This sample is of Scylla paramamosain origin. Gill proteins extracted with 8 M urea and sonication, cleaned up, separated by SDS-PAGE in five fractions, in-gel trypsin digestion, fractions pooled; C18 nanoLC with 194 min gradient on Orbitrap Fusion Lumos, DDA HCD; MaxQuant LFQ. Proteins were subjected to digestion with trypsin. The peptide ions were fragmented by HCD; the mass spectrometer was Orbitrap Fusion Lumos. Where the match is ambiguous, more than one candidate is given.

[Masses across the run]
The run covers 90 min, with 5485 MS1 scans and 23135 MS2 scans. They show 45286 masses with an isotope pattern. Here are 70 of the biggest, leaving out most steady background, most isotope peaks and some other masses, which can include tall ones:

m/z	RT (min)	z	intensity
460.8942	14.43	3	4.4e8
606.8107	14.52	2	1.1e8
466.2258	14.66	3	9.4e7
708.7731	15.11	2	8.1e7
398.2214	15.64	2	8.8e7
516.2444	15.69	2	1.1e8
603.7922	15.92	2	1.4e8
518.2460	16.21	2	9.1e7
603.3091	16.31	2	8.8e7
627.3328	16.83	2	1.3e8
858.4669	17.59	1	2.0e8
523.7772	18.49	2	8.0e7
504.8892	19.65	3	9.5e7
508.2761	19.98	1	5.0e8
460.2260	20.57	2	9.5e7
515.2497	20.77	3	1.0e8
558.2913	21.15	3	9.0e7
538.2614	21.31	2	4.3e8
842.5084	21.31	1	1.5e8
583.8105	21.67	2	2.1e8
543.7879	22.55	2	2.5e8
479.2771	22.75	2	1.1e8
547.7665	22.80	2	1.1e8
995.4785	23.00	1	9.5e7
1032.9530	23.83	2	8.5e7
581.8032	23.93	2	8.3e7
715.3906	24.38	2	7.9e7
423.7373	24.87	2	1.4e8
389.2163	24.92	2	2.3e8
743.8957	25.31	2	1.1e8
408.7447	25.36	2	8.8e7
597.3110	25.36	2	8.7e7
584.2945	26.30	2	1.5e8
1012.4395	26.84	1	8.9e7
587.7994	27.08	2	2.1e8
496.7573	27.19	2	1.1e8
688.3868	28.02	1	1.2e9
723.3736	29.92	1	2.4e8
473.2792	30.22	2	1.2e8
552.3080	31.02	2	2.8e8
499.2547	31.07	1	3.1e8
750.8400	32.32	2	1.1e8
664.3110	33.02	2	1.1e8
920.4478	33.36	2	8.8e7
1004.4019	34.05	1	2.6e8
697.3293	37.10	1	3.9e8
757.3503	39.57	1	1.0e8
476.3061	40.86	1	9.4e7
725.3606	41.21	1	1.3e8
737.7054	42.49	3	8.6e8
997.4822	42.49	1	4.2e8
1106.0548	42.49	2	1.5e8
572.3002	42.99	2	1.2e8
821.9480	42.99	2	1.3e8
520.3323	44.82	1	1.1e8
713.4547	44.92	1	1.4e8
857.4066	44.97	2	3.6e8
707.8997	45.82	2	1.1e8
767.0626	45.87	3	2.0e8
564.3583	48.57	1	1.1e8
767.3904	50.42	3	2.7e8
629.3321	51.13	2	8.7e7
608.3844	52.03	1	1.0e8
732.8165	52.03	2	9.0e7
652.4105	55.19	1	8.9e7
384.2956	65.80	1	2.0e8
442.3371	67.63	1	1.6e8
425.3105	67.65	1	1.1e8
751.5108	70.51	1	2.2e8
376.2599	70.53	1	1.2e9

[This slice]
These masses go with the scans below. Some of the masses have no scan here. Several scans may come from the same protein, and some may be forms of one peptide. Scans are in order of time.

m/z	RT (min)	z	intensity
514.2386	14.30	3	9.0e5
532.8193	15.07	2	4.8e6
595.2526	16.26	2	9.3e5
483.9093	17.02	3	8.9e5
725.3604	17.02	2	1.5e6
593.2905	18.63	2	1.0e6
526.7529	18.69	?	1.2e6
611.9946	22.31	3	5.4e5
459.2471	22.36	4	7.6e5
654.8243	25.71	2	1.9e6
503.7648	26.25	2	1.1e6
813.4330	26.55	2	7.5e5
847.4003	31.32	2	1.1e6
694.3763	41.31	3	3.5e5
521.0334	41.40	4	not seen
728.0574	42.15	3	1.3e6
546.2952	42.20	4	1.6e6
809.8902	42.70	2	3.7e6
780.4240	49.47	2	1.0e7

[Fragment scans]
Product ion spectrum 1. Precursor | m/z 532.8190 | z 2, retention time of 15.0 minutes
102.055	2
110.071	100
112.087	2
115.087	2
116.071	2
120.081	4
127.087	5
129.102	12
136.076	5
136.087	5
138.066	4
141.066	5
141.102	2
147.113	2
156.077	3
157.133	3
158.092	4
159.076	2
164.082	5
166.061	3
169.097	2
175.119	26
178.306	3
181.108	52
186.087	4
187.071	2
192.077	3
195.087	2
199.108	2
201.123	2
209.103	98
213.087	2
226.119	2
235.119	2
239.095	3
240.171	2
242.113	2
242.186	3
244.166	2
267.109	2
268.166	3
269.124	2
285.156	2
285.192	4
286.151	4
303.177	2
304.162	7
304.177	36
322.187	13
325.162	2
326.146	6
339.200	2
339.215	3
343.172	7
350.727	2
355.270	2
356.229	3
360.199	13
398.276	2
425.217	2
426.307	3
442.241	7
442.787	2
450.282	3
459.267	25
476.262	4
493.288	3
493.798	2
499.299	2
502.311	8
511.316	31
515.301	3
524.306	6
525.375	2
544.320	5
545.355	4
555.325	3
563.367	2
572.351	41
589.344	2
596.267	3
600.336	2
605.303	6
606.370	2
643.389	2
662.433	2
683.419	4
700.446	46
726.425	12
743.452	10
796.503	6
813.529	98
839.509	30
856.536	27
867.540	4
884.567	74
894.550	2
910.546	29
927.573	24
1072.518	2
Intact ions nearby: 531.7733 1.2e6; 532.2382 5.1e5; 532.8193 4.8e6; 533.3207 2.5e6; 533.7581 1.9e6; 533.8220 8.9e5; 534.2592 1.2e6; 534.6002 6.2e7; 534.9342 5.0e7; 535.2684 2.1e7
Candidate peptides:
1) HALK(+43.01)IVGQR (fairly confident, 90%)
From: Chitin-binding type-4 domain-containing protein (O3P69_002488, A0AAW0UNA1)
Peaks accounted for: y1 at 175.119 | y2 at 303.177 | y3 at 360.199 | y4 at 459.267 | y5 at 572.351 | y6 at 743.452 | y7 at 856.536 | y8 at 927.573 | b2 at 209.103 | b3 at 322.187 | b4 at 493.288 | b5 at 606.370 | y1-NH3 at 158.092 | y2-NH3 at 286.151 | y3-NH3 at 343.172 | y4-NH3 at 442.241 | y5-NH3 at 555.325 | y6-NH3 at 726.425 | y7-NH3 at 839.509 | y8-NH3 at 910.546 | b3-H2O at 304.177 | b4-NH3 at 476.262 | b5-NH3 at 589.344 | a2 at 181.108 | prec-NH3++ at 524.306 | internal GQ at 186.087 | internal VGQ at 285.156 | internal LK(+43.01) at 285.192 | internal ALK(+43.01) at 356.229 | internal LK(+43.01)I at 398.276 | imm. H at 110.071 | imm. R-NH3 at 112.087

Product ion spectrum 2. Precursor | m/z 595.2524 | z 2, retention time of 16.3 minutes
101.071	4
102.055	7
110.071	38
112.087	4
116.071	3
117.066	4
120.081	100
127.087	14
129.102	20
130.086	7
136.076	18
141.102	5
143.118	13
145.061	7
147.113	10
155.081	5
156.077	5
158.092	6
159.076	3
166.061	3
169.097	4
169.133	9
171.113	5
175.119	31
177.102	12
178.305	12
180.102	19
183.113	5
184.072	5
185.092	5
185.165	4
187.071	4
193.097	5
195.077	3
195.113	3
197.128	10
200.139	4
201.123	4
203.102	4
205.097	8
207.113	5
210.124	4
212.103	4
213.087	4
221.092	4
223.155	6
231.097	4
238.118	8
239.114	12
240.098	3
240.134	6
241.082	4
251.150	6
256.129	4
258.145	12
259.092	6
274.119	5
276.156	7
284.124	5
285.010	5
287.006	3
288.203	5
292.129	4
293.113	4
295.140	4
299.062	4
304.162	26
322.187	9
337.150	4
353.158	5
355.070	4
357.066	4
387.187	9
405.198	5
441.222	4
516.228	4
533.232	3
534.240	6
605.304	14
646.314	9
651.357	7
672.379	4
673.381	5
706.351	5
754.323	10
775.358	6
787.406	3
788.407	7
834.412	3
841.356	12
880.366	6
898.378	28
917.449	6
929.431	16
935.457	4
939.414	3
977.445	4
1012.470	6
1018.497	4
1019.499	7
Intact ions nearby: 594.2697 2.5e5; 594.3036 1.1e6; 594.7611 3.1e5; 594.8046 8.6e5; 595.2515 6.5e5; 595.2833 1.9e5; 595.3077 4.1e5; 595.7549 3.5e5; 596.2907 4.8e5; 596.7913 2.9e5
Candidate peptides:
1) SGFGSGYEEQ(+0.98)K (confident, 99%)
From: Chitin-binding type-4 domain-containing protein (O3P69_002488, A0AAW0UNA1)
Peaks accounted for: y1 at 147.113 | y2 at 276.156 | y3 at 405.198 | y4 at 534.240 | y6 at 754.323 | y7 at 841.356 | y8 at 898.378 | b2 at 145.061 | b3 at 292.129 | y1-H2O at 129.102 | y1-NH3 at 130.086 | y2-H2O at 258.145 | y3-H2O at 387.187 | y4-H2O at 516.228 | y8-H2O at 880.366 | b3-H2O at 274.119 | a2 at 117.066 | imm. E at 102.055 | imm. F at 120.081 | imm. Y at 136.076

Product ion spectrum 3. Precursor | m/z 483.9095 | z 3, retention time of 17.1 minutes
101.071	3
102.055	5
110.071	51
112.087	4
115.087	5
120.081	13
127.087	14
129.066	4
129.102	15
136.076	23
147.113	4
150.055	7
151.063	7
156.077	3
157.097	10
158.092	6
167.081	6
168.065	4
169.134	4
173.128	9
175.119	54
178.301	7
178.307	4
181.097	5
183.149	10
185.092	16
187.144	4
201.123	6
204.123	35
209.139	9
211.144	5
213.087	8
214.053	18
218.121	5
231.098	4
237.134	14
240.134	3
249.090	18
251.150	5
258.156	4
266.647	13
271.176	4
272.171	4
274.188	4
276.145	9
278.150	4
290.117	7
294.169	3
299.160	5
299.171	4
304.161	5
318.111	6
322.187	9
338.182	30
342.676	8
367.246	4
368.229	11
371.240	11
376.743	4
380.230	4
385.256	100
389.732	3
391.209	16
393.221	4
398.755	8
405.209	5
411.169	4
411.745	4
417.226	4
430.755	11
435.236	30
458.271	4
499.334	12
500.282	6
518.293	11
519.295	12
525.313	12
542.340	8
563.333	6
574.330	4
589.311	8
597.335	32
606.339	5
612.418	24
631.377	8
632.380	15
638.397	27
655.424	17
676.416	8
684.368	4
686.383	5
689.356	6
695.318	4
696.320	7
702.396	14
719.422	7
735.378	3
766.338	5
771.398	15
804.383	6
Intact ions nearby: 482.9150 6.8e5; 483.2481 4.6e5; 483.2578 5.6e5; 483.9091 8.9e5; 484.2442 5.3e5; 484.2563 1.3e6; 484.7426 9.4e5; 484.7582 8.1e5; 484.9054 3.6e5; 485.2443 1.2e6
Candidate peptides:
1) HVTPPM(+15.99)SSPDPLR (confident, 99%)
From: Sulfide:quinone oxidoreductase, mitochondrial (O3P69_016764, A0AAW0T2D9)
Peaks accounted for: y1 at 175.119 | y3 at 385.256 | y4 at 500.282 | y5 at 597.335 | y5++ at 299.171 | y6 at 684.368 | y7 at 771.398 | b2 at 237.134 | b3 at 338.182 | b4 at 435.236 | b4++ at 218.121 | b5++ at 266.647 | y1-NH3 at 158.092 | y2-NH3 at 271.176 | y3-H2O at 367.246 | y3-NH3 at 368.229 | b4-H2O at 417.226 | a2 at 209.139 | imm. H at 110.071 | imm. R-NH3 at 112.087

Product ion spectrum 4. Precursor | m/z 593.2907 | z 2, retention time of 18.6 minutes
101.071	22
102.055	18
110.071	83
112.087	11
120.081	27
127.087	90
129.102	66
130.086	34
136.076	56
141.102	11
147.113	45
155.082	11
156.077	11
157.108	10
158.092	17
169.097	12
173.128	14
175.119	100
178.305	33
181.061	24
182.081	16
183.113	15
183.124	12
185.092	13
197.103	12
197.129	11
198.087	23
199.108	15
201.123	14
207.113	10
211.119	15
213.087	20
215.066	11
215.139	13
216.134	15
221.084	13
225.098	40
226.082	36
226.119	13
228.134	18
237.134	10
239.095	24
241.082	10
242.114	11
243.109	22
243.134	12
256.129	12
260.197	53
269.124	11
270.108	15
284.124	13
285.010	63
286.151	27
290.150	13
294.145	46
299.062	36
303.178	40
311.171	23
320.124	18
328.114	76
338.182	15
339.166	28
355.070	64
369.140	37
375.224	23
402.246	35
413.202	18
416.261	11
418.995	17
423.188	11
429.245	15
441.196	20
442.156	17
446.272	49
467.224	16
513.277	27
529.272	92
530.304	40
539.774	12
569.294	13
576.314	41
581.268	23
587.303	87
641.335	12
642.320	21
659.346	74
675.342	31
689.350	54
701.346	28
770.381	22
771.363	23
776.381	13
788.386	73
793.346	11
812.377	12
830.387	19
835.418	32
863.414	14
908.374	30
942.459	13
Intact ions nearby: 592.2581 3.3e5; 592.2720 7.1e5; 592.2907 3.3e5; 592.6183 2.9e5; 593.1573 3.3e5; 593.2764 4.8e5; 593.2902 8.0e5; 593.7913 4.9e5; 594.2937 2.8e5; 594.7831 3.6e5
Candidate peptides:
1) QNLENPDDLK (confident, 99%)
From: Sulfide:quinone oxidoreductase, mitochondrial (O3P69_016764, A0AAW0T2D9)
Peaks accounted for: y1 at 147.113 | y2 at 260.197 | y3 at 375.224 | y5 at 587.303 | y6 at 701.346 | y7 at 830.387 | b2 at 243.109 | y1-H2O at 129.102 | y1-NH3 at 130.086 | y5-H2O at 569.294 | y7-H2O at 812.377 | b2-H2O at 225.098 | b2-NH3 at 226.082 | b3-H2O at 338.182 | b3-NH3 at 339.166 | b4-H2O at 467.224 | b5-H2O at 581.268 | b7-H2O at 793.346 | b8-H2O at 908.374 | a1 at 101.071 | internal PDD at 328.114 | internal PDDL at 441.196 | internal NPDD at 442.156 | imm. E at 102.055

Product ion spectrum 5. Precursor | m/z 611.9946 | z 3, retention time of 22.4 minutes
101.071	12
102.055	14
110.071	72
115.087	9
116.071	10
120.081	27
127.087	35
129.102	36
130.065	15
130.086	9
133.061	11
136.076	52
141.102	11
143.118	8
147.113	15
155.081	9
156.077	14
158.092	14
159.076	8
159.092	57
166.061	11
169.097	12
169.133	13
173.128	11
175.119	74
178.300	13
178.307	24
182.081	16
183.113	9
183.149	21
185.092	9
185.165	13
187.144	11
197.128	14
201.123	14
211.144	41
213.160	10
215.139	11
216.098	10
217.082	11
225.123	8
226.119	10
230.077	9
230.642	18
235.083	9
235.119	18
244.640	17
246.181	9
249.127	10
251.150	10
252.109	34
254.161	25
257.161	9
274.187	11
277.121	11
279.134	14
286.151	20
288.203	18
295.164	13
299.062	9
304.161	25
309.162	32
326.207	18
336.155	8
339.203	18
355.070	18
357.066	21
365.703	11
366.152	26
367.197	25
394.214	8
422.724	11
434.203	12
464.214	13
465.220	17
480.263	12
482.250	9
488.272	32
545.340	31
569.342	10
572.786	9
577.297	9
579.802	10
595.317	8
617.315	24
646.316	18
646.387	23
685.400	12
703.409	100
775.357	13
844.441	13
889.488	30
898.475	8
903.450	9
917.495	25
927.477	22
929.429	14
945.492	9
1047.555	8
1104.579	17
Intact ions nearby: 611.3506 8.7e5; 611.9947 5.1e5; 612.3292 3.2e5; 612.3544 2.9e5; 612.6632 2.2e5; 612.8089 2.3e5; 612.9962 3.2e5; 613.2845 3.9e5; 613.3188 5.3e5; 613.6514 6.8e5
Candidate peptides:
1) PRPHELGGTWGTGTIVR (confident, 99%)
From: Chitin-binding type-4 domain-containing protein (O3P69_002488, A0AAW0UNA1)
Peaks accounted for: y1 at 175.119 | y2 at 274.187 | y5 at 545.340 | y6 at 646.387 | y7 at 703.409 | y8 at 889.488 | y10 at 1047.555 | y11 at 1104.579 | b2 at 254.161 | b4 at 488.272 | b4++ at 244.640 | b5 at 617.315 | b5++ at 309.162 | b6++ at 365.703 | b7++ at 394.214 | b8 at 844.441 | b8++ at 422.724 | b9 at 945.492 | y1-NH3 at 158.092 | y2-NH3 at 257.161 | y7-H2O at 685.400 | b9-H2O at 927.477 | prec++ at 917.495 | internal GGT at 216.098 | imm. E at 102.055 | imm. H at 110.071 | imm. W at 159.092

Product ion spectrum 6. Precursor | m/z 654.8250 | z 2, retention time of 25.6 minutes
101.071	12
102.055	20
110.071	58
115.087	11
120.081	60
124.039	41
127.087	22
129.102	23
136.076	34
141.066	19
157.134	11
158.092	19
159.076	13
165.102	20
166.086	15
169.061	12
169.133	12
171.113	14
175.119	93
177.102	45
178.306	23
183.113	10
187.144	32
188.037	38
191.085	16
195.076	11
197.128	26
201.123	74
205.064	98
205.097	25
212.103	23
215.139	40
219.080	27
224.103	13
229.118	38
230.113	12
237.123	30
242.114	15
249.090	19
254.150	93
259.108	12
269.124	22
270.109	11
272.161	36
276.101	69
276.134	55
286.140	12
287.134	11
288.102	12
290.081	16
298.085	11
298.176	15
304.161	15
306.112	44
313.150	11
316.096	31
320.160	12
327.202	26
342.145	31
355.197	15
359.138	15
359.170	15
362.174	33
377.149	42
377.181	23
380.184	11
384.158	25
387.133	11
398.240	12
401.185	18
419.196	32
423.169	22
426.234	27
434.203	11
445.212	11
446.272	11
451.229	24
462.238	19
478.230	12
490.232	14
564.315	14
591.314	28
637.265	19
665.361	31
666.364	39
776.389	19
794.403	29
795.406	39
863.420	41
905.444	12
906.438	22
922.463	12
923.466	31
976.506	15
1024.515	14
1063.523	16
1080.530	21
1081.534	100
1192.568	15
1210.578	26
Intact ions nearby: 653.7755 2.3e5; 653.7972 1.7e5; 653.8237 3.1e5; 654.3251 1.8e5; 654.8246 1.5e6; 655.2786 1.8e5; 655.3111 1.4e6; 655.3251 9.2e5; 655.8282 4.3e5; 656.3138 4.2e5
Candidate peptides:
1) VEGTQETLFER (confident, 99%)
From: 3-hydroxyanthranilate 3,4-dioxygenase (O3P69_000877, A0AAW0UV65)
Peaks accounted for: y1 at 175.119 | y2 at 304.161 | y3 at 451.229 | y4 at 564.315 | y5 at 665.361 | y6 at 794.403 | y7 at 922.463 | y9 at 1080.530 | b2 at 229.118 | b3 at 286.140 | y1-NH3 at 158.092 | y2-NH3 at 287.134 | y3-NH3 at 434.203 | y6-H2O at 776.389 | y7-NH3 at 905.444 | a2 at 201.123 | imm. Q at 101.071 | imm. E at 102.055 | imm. F at 120.081

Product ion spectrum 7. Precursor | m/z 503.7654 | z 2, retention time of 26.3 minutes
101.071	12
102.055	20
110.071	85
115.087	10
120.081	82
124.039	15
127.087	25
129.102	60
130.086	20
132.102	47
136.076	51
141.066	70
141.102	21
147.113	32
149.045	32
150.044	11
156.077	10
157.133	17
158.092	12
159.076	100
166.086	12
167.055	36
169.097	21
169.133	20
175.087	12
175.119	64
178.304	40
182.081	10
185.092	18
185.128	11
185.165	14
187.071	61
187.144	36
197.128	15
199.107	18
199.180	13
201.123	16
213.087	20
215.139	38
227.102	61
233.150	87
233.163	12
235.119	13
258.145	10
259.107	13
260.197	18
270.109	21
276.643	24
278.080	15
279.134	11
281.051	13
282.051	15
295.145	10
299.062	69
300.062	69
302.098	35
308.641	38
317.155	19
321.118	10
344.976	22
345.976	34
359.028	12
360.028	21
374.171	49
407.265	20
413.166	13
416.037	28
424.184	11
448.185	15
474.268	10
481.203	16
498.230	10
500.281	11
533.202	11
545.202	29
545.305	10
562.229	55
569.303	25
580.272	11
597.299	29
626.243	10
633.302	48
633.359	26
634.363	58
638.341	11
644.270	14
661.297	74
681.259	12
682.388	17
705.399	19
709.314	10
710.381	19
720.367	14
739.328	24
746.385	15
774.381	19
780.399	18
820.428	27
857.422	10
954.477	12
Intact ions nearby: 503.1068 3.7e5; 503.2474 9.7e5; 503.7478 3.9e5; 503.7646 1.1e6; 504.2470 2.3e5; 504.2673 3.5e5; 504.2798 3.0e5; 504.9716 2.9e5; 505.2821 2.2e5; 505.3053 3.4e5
Candidate peptides:
1) KGDM(+15.99)NVITL (confident, 99%)
From: 3-hydroxyanthranilate 3,4-dioxygenase (O3P69_000877, A0AAW0UV65)
Peaks accounted for: y1 at 132.102 | y2 at 233.150 | b4 at 448.185 | b5 at 562.229 | b6 at 661.297 | b7 at 774.381 | y2-H2O at 215.139 | b2-NH3 at 169.097 | b5-CH4SO at 498.230 | b5-NH3 at 545.202 | b6-CH4SO at 597.299 | b6-NH3 at 644.270 | b7-CH4SO at 710.381 | b8-H2O at 857.422 | a6 at 633.302 | a7 at 746.385

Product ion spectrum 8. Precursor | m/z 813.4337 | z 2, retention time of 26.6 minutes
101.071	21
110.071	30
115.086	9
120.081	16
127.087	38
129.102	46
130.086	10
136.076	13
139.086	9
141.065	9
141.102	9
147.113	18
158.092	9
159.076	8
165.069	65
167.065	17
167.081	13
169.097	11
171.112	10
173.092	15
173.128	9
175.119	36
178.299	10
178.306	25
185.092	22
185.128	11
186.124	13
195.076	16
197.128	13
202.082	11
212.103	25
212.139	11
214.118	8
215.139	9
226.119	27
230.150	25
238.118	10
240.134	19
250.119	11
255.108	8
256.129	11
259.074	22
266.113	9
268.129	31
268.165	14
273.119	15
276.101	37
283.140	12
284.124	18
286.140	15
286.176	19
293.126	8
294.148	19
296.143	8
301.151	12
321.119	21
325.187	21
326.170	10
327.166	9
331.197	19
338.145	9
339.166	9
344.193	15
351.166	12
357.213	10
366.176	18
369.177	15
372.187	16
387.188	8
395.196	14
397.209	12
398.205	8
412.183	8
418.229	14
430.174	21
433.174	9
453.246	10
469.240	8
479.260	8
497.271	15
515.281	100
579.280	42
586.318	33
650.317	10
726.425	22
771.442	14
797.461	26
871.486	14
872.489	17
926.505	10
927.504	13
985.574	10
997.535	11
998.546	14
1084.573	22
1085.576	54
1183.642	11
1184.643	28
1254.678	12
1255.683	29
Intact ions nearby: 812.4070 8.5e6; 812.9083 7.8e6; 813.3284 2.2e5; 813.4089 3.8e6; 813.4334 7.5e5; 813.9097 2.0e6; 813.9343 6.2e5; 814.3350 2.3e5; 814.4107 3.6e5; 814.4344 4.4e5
Candidate peptides:
1) ASNVAVSAEAPQVQVR (fairly confident, 90%)
From: Dolichyl-diphosphooligosaccharide--protein glycosyltransferase subunit 2 (O3P69_001945, A0AAW0V0E2)
Peaks accounted for: y1 at 175.119 | y6 at 726.425 | y7 at 797.461 | y8 at 926.505 | y9 at 997.535 | y10 at 1084.573 | y11 at 1183.642 | y12 at 1254.678 | b2 at 159.076 | b3 at 273.119 | b4 at 372.187 | y1-NH3 at 158.092 | b2-H2O at 141.065 | b3-H2O at 255.108 | a4 at 344.193 | imm. Q at 101.071 | y9 isotope at 998.546

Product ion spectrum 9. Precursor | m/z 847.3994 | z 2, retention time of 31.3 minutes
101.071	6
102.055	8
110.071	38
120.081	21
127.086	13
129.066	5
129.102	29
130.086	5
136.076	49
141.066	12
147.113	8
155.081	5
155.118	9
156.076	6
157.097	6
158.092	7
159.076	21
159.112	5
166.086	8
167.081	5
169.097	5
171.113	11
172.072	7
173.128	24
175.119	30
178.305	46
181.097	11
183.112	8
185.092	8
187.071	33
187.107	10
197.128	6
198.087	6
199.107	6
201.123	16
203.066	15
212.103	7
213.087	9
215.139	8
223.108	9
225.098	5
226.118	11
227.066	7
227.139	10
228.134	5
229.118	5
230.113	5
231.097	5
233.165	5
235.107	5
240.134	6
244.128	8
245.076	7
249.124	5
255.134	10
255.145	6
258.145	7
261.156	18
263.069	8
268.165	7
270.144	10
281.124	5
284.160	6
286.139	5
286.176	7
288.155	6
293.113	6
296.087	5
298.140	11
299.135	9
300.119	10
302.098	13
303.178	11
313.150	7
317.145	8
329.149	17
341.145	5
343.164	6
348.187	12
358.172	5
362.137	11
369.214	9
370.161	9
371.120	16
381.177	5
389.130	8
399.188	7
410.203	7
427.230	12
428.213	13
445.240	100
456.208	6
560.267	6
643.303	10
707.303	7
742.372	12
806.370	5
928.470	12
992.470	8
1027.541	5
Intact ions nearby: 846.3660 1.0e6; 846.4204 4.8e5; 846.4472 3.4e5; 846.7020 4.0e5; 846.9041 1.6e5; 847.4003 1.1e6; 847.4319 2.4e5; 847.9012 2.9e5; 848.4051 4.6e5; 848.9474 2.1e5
Candidate peptides:
1) GEDSITVSVVM(+15.99)DPSNK (confident, 99%)
From: 3-hydroxyanthranilate 3,4-dioxygenase (O3P69_000877, A0AAW0UV65)
Peaks accounted for: y1 at 147.113 | y2 at 261.156 | y3 at 348.187 | y4 at 445.240 | y5 at 560.267 | y6 at 707.303 | y7 at 806.370 | y9 at 992.470 | b2 at 187.071 | b3 at 302.098 | b4 at 389.130 | y1-H2O at 129.102 | y1-NH3 at 130.086 | y2-NH3 at 244.128 | y4-H2O at 427.230 | y4-NH3 at 428.213 | y6-CH4SO at 643.303 | y7-CH4SO at 742.372 | y9-CH4SO at 928.470 | y10-CH4SO at 1027.541 | b4-H2O at 371.120 | a2 at 159.076 | internal VSV-H2O at 268.165 | internal TVS-H2O at 270.144 | internal PSN-H2O at 281.124 | internal VSV at 286.176 | internal TVS at 288.155 | internal PSN at 299.135 | internal DPS at 300.119 | internal VM(+15.99)D at 362.137 | imm. E at 102.055

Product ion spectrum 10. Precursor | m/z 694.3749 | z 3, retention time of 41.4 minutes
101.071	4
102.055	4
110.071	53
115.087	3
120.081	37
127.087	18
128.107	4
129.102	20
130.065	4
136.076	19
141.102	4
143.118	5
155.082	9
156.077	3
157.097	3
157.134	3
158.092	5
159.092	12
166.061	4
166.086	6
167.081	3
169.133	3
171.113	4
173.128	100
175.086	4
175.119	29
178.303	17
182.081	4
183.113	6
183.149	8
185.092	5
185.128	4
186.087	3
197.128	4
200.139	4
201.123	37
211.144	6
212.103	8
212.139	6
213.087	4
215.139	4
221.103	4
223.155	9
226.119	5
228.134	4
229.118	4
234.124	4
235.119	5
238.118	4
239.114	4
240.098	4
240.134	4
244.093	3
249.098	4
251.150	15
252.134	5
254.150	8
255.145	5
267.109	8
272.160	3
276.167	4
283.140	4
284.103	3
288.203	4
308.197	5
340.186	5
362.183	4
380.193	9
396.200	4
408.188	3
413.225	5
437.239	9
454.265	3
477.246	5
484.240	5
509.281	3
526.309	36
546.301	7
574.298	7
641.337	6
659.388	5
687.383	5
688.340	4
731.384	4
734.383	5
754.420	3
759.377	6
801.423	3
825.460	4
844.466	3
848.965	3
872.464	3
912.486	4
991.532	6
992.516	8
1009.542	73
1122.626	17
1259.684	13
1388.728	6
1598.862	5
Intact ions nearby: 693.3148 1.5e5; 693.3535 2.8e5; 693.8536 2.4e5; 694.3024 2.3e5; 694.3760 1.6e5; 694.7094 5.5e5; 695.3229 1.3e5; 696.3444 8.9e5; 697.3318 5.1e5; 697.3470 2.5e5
Candidate peptides:
1) SLAGGPPLEHLPSALDLHTR (confident, 99%)
From: Chitin-binding type-4 domain-containing protein (O3P69_002488, A0AAW0UNA1)
Peaks accounted for: y1 at 175.119 | y2 at 276.167 | y3 at 413.225 | y4 at 526.309 | y5 at 641.337 | y6 at 754.420 | y7 at 825.460 | y8 at 912.486 | y9 at 1009.542 | y10 at 1122.626 | y11 at 1259.684 | y12 at 1388.728 | y14 at 1598.862 | b2 at 201.123 | b3 at 272.160 | y1-NH3 at 158.092 | y3-NH3 at 396.200 | y4-NH3 at 509.281 | y4-NH3++ at 255.145 | y9-H2O at 991.532 | y9-NH3 at 992.516 | b2-H2O at 183.113 | b3-H2O at 254.150 | a2 at 173.128 | internal GP-CO at 127.087 | internal GP at 155.082 | internal PS-CO at 157.097 | internal LA-CO at 157.134 | internal PS-H2O at 167.081 | internal PL-CO at 183.149 | internal PS at 185.092 | internal LA at 185.128 | internal AGG at 186.087 | internal PL at 211.144 | internal GGP at 212.103 | internal HT-H2O at 221.103 | internal HL-CO at 223.155 | internal LD at 229.118 | internal HT at 239.114 | internal EH-H2O at 249.098 | internal HL at 251.150 | internal GPP at 252.134 | internal EH at 267.109 | internal AGGP at 283.140 | internal PPL at 308.197 | internal PLE at 340.186 | internal LEH-H2O at 362.183 | internal LEH at 380.193 | internal PPLE at 437.239 | internal PLEH at 477.246 | internal PSALD at 484.240 | internal PPLEH at 574.298 | internal PPLEHL at 687.383 | imm. E at 102.055 | imm. H at 110.071

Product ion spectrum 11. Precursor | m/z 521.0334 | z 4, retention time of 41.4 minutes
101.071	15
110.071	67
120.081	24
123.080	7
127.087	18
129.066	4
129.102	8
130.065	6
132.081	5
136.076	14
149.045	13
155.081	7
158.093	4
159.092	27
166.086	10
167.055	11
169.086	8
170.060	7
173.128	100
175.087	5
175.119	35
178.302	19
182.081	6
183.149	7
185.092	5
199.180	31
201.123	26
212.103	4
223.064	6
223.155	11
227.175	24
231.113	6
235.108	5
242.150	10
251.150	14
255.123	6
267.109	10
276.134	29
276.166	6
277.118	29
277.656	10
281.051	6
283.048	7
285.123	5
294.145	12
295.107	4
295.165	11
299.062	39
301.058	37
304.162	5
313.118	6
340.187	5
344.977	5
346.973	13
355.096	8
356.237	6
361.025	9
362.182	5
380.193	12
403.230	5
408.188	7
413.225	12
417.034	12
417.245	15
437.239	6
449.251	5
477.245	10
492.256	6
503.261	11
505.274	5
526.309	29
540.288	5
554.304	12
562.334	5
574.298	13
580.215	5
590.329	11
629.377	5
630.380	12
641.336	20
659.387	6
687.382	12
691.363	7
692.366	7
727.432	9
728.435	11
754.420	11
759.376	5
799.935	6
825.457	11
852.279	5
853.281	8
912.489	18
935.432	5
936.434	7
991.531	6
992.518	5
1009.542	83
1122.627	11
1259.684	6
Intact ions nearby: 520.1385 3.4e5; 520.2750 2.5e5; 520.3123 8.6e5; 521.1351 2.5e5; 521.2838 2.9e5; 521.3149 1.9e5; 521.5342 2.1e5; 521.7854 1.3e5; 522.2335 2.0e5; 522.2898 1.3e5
Same neutral mass as scan 10, in a different charge state and at about the same time. Recurring here: scan 10's y4, y5, y6, y7, y8, y9, y10 and y11.
Candidate peptides:
1) SLAGGPPLEHLPSALDLHTR (confident, 99%)
From: Chitin-binding type-4 domain-containing protein (O3P69_002488, A0AAW0UNA1)
Peaks accounted for: y1 at 175.119 | y2 at 276.166 | y3 at 413.225 | y4 at 526.309 | y5 at 641.336 | y6 at 754.420 | y7 at 825.457 | y8 at 912.489 | y9 at 1009.542 | y9++ at 505.274 | y10 at 1122.627 | y11 at 1259.684 | y14++ at 799.935 | b2 at 201.123 | y1-NH3 at 158.093 | y9-H2O at 991.531 | y9-NH3 at 992.518 | a2 at 173.128 | internal GGP at 212.103 | internal LAG at 242.150 | internal PLE at 340.187 | internal LEH-H2O at 362.182 | internal LEH at 380.193 | internal PPLE at 437.239 | internal PLEH at 477.245 | internal PPLEH at 574.298 | internal PLEHL at 590.329 | internal PPLEHL at 687.382 | imm. H at 110.071

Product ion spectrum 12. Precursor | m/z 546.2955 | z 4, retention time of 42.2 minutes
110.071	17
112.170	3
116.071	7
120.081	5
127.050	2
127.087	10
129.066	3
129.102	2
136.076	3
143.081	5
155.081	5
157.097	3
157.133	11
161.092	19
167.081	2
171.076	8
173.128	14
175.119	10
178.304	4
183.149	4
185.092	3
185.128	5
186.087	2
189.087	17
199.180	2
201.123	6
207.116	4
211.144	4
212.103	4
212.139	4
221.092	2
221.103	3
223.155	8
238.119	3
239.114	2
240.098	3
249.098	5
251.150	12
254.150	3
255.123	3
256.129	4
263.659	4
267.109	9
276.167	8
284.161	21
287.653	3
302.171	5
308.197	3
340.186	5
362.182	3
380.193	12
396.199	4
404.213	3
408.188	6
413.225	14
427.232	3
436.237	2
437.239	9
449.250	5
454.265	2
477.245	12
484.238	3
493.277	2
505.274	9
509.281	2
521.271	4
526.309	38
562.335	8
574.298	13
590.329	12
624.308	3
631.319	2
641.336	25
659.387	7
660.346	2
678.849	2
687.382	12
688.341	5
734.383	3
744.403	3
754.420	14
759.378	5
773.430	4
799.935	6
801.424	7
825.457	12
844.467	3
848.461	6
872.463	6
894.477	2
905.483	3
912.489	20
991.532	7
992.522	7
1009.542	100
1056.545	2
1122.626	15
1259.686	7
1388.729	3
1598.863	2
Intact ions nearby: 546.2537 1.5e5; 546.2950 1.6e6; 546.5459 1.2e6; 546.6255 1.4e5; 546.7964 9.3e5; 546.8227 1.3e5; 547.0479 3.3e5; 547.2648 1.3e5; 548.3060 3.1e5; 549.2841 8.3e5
Compared with scan 11, this peptide measures about 101.05 Da heavier. Recurring here: scan 11's y6, y7, y8, y9, y9++, y10, y11 and y14++. Moved by the same mass: scan 11's b2 to 302.171 (b3 here).
Candidate peptides:
1) TSLAGGPPLEHLPSALDLHTR (confident, 99%)
From: Chitin-binding type-4 domain-containing protein (O3P69_002488, A0AAW0UNA1)
Peaks accounted for: y1 at 175.119 | y2 at 276.167 | y3 at 413.225 | y3++ at 207.116 | y4 at 526.309 | y4++ at 263.659 | y5 at 641.336 | y6 at 754.420 | y7 at 825.457 | y8 at 912.489 | y9 at 1009.542 | y9++ at 505.274 | y10 at 1122.626 | y11 at 1259.686 | y12 at 1388.729 | y14 at 1598.863 | y14++ at 799.935 | y15++ at 848.461 | y17++ at 905.483 | b2 at 189.087 | b3 at 302.171 | y3-NH3 at 396.199 | y4-NH3 at 509.281 | y5-NH3 at 624.308 | y8-H2O at 894.477 | y9-H2O at 991.532 | y9-NH3 at 992.522 | b2-H2O at 171.076 | b3-H2O at 284.161 | a2 at 161.092 | internal GP-CO at 127.087 | internal AG at 129.066 | internal GP at 155.081 | internal PS-CO at 157.097 | internal LA-CO at 157.133 | internal PS-H2O at 167.081 | internal SL-CO at 173.128 | internal PL-CO at 183.149 | internal PS at 185.092 | internal LA at 185.128 | internal AGG at 186.087 | internal SL at 201.123 | internal PL at 211.144 | internal GGP at 212.103 | internal HT-H2O at 221.103 | internal HL-CO at 223.155 | internal PSA-H2O at 238.119 | internal HT at 239.114 | internal EH-H2O at 249.098 | internal HL at 251.150 | internal PSA at 256.129 | internal EH at 267.109 | internal PPL at 308.197 | internal PLE at 340.186 | internal LEH-H2O at 362.182 | internal LEH at 380.193 | internal PPLE at 437.239 | internal PLEH at 477.245 | internal PSALD at 484.238 | internal LEHL at 493.277 | internal PPLEH at 574.298 | internal PLEHL at 590.329 | internal PPLEHL at 687.382 | imm. H at 110.071

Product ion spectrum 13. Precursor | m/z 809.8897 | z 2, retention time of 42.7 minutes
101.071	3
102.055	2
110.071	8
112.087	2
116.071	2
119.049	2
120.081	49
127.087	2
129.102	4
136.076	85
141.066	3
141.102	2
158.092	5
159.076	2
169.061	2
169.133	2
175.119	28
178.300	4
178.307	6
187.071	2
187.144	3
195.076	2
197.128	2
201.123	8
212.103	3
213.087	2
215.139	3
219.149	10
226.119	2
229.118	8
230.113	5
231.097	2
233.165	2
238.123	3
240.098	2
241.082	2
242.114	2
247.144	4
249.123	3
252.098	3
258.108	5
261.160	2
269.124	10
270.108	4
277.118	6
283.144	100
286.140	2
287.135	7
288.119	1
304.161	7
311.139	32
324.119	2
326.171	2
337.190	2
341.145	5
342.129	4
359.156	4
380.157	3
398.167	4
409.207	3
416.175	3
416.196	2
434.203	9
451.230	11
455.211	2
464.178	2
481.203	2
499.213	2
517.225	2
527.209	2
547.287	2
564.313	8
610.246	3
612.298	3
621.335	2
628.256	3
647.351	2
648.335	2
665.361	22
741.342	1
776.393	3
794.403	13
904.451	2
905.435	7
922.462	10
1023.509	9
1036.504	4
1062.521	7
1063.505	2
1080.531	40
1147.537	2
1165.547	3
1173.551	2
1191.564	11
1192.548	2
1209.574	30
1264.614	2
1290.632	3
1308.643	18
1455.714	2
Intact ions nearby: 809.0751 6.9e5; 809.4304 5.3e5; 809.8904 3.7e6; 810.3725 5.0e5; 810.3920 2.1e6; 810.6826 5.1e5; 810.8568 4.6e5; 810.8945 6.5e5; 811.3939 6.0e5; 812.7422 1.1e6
Against scan 6, the neutral mass is about 310.13 Da heavier. The peaks in common include that scan's y1, y2, y3, y4, y5, y6, y7 and y9.
Candidate peptides:
1) YFVEGTQETLFER (confident, 99%)
From: 3-hydroxyanthranilate 3,4-dioxygenase (O3P69_000877, A0AAW0UV65)
Peaks accounted for: y1 at 175.119 | y2 at 304.161 | y3 at 451.230 | y4 at 564.313 | y5 at 665.361 | y6 at 794.403 | y7 at 922.462 | y8 at 1023.509 | y9 at 1080.531 | y10 at 1209.574 | y11 at 1308.643 | y12 at 1455.714 | b2 at 311.139 | y1-NH3 at 158.092 | y2-NH3 at 287.135 | y3-NH3 at 434.203 | y4-NH3 at 547.287 | y5-H2O at 647.351 | y5-NH3 at 648.335 | y6-H2O at 776.393 | y7-H2O at 904.451 | y7-NH3 at 905.435 | y9-H2O at 1062.521 | y9-NH3 at 1063.505 | y10-H2O at 1191.564 | y10-NH3 at 1192.548 | y11-H2O at 1290.632 | a2 at 283.144 | internal GT-H2O at 141.066 | internal GT at 159.076 | internal EG-H2O at 169.061 | internal EG at 187.071 | internal TL-CO at 187.144 | internal TL-H2O at 197.128 | internal VE-CO at 201.123 | internal TQ-H2O at 212.103 | internal ET-H2O at 213.087 | internal TL at 215.139 | internal FV-CO at 219.149 | internal VE at 229.118 | internal TQ at 230.113 | internal ET at 231.097 | internal LF-CO at 233.165 | internal QE-H2O at 240.098 | internal FV at 247.144 | internal FE-CO at 249.123 | internal QE at 258.108 | internal LF at 261.160 | internal EGT-H2O at 270.108 | internal FE at 277.118 | internal VEG at 286.140 | internal EGT at 288.119 | internal TQE-H2O at 341.145 | internal TQE at 359.156 | internal EGTQ at 416.175 | imm. Q at 101.071 | imm. E at 102.055 | imm. R-NH3 at 112.087 | imm. F at 120.081 | imm. Y at 136.076

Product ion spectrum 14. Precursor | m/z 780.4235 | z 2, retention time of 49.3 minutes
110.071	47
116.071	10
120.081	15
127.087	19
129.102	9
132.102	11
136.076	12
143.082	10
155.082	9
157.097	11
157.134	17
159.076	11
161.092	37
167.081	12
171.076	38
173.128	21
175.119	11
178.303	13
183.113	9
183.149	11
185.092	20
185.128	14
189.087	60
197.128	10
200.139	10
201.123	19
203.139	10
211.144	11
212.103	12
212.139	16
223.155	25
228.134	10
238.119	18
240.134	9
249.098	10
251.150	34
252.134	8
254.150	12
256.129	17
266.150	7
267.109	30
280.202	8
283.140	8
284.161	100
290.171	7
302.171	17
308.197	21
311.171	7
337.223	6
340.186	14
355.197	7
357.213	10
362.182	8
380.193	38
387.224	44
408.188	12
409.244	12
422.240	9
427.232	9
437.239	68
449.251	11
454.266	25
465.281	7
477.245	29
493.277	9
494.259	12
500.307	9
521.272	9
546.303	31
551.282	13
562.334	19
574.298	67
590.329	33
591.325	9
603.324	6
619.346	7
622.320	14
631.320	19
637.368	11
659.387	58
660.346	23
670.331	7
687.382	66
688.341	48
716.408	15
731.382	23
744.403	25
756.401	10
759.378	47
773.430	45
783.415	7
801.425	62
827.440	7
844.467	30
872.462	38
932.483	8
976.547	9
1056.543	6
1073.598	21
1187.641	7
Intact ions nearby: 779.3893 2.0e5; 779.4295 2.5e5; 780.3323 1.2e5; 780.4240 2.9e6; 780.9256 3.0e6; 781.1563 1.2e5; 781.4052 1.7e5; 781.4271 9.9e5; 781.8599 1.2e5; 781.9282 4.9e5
Against scan 12, this peptide measures about 622.32 Da lighter. Shared peaks include scan 12's b2 and b3. Shifted by that mass: that scan's y6 to 132.102 (y1 here), y7 to 203.139 (y2 here), y8 to 290.171 (y3 here), y9 to 387.224 (y4 here), y10 to 500.307 (y5 here).
Candidate peptides:
1) TSLAGGPPLEHLPSAL (confident, 99%)
From: Chitin-binding type-4 domain-containing protein (O3P69_002488, A0AAW0UNA1)
Peaks accounted for: y1 at 132.102 | y2 at 203.139 | y3 at 290.171 | y4 at 387.224 | y5 at 500.307 | y6 at 637.368 | y9 at 976.547 | y10 at 1073.598 | y12 at 1187.641 | b2 at 189.087 | b3 at 302.171 | y2-H2O at 185.128 | b2-H2O at 171.076 | b3-H2O at 284.161 | b4-H2O at 355.197 | a2 at 161.092 | internal GGP at 212.103 | internal PSA-H2O at 238.119 | internal GPP at 252.134 | internal PSA at 256.129 | internal AGGP at 283.140 | internal PPL at 308.197 | internal PLE at 340.186 | internal LEH-H2O at 362.182 | internal LEH at 380.193 | internal PPLE at 437.239 | internal PLEH at 477.245 | internal LEHL at 493.277 | internal PPLEH at 574.298 | internal PLEHL at 590.329 | internal PPLEHL at 687.382 | imm. H at 110.071

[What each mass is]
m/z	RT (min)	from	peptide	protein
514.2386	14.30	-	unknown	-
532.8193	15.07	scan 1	HALK(+43.01)IVGQR	Chitin-binding type-4 domain-containing protein (A0AAW0UNA1)
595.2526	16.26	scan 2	SGFGSGYEEQ(+0.98)K	Chitin-binding type-4 domain-containing protein (A0AAW0UNA1)
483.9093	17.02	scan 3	HVTPPM(+15.99)SSPDPLR	Sulfide:quinone oxidoreductase, mitochondrial (A0AAW0T2D9)
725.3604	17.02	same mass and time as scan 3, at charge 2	HVTPPM(+15.99)SSPDPLR	Sulfide:quinone oxidoreductase, mitochondrial (A0AAW0T2D9)
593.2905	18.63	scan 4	QNLENPDDLK	Sulfide:quinone oxidoreductase, mitochondrial (A0AAW0T2D9)
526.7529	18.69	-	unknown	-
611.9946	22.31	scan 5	PRPHELGGTWGTGTIVR	Chitin-binding type-4 domain-containing protein (A0AAW0UNA1)
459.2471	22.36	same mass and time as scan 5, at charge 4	PRPHELGGTWGTGTIVR	Chitin-binding type-4 domain-containing protein (A0AAW0UNA1)
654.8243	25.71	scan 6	VEGTQETLFER	3-hydroxyanthranilate 3,4-dioxygenase (A0AAW0UV65)
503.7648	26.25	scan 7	KGDM(+15.99)NVITL	3-hydroxyanthranilate 3,4-dioxygenase (A0AAW0UV65)
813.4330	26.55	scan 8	ASNVAVSAEAPQVQVR	Dolichyl-diphosphooligosaccharide--protein glycosyltransferase subunit 2 (A0AAW0V0E2)
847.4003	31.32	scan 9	GEDSITVSVVM(+15.99)DPSNK	3-hydroxyanthranilate 3,4-dioxygenase (A0AAW0UV65)
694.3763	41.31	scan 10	SLAGGPPLEHLPSALDLHTR	Chitin-binding type-4 domain-containing protein (A0AAW0UNA1)
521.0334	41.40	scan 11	SLAGGPPLEHLPSALDLHTR	Chitin-binding type-4 domain-containing protein (A0AAW0UNA1)
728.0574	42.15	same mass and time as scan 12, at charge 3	TSLAGGPPLEHLPSALDLHTR	Chitin-binding type-4 domain-containing protein (A0AAW0UNA1)
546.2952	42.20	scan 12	TSLAGGPPLEHLPSALDLHTR	Chitin-binding type-4 domain-containing protein (A0AAW0UNA1)
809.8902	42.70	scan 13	YFVEGTQETLFER	3-hydroxyanthranilate 3,4-dioxygenase (A0AAW0UV65)
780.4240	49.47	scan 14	TSLAGGPPLEHLPSAL	Chitin-binding type-4 domain-containing protein (A0AAW0UNA1)

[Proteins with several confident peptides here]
- Scans 1, 2, 5, 10, 11, 12 and 14: 6 peptides of Chitin-binding type-4 domain-containing protein (O3P69_002488, A0AAW0UNA1). These scans cover residues 71-87, 131-139 and 202-233 of its 239 residues.
- Scans 3 and 4: 2 peptides of Sulfide:quinone oxidoreductase, mitochondrial (O3P69_016764, A0AAW0T2D9). These scans cover residues 294-303 and 311-323 of its 469 residues.
- Scans 6, 7, 9 and 13: 4 peptides of 3-hydroxyanthranilate 3,4-dioxygenase (O3P69_000877, A0AAW0UV65). These scans cover residues 90-98, 149-161 and 299-314 of its 324 residues.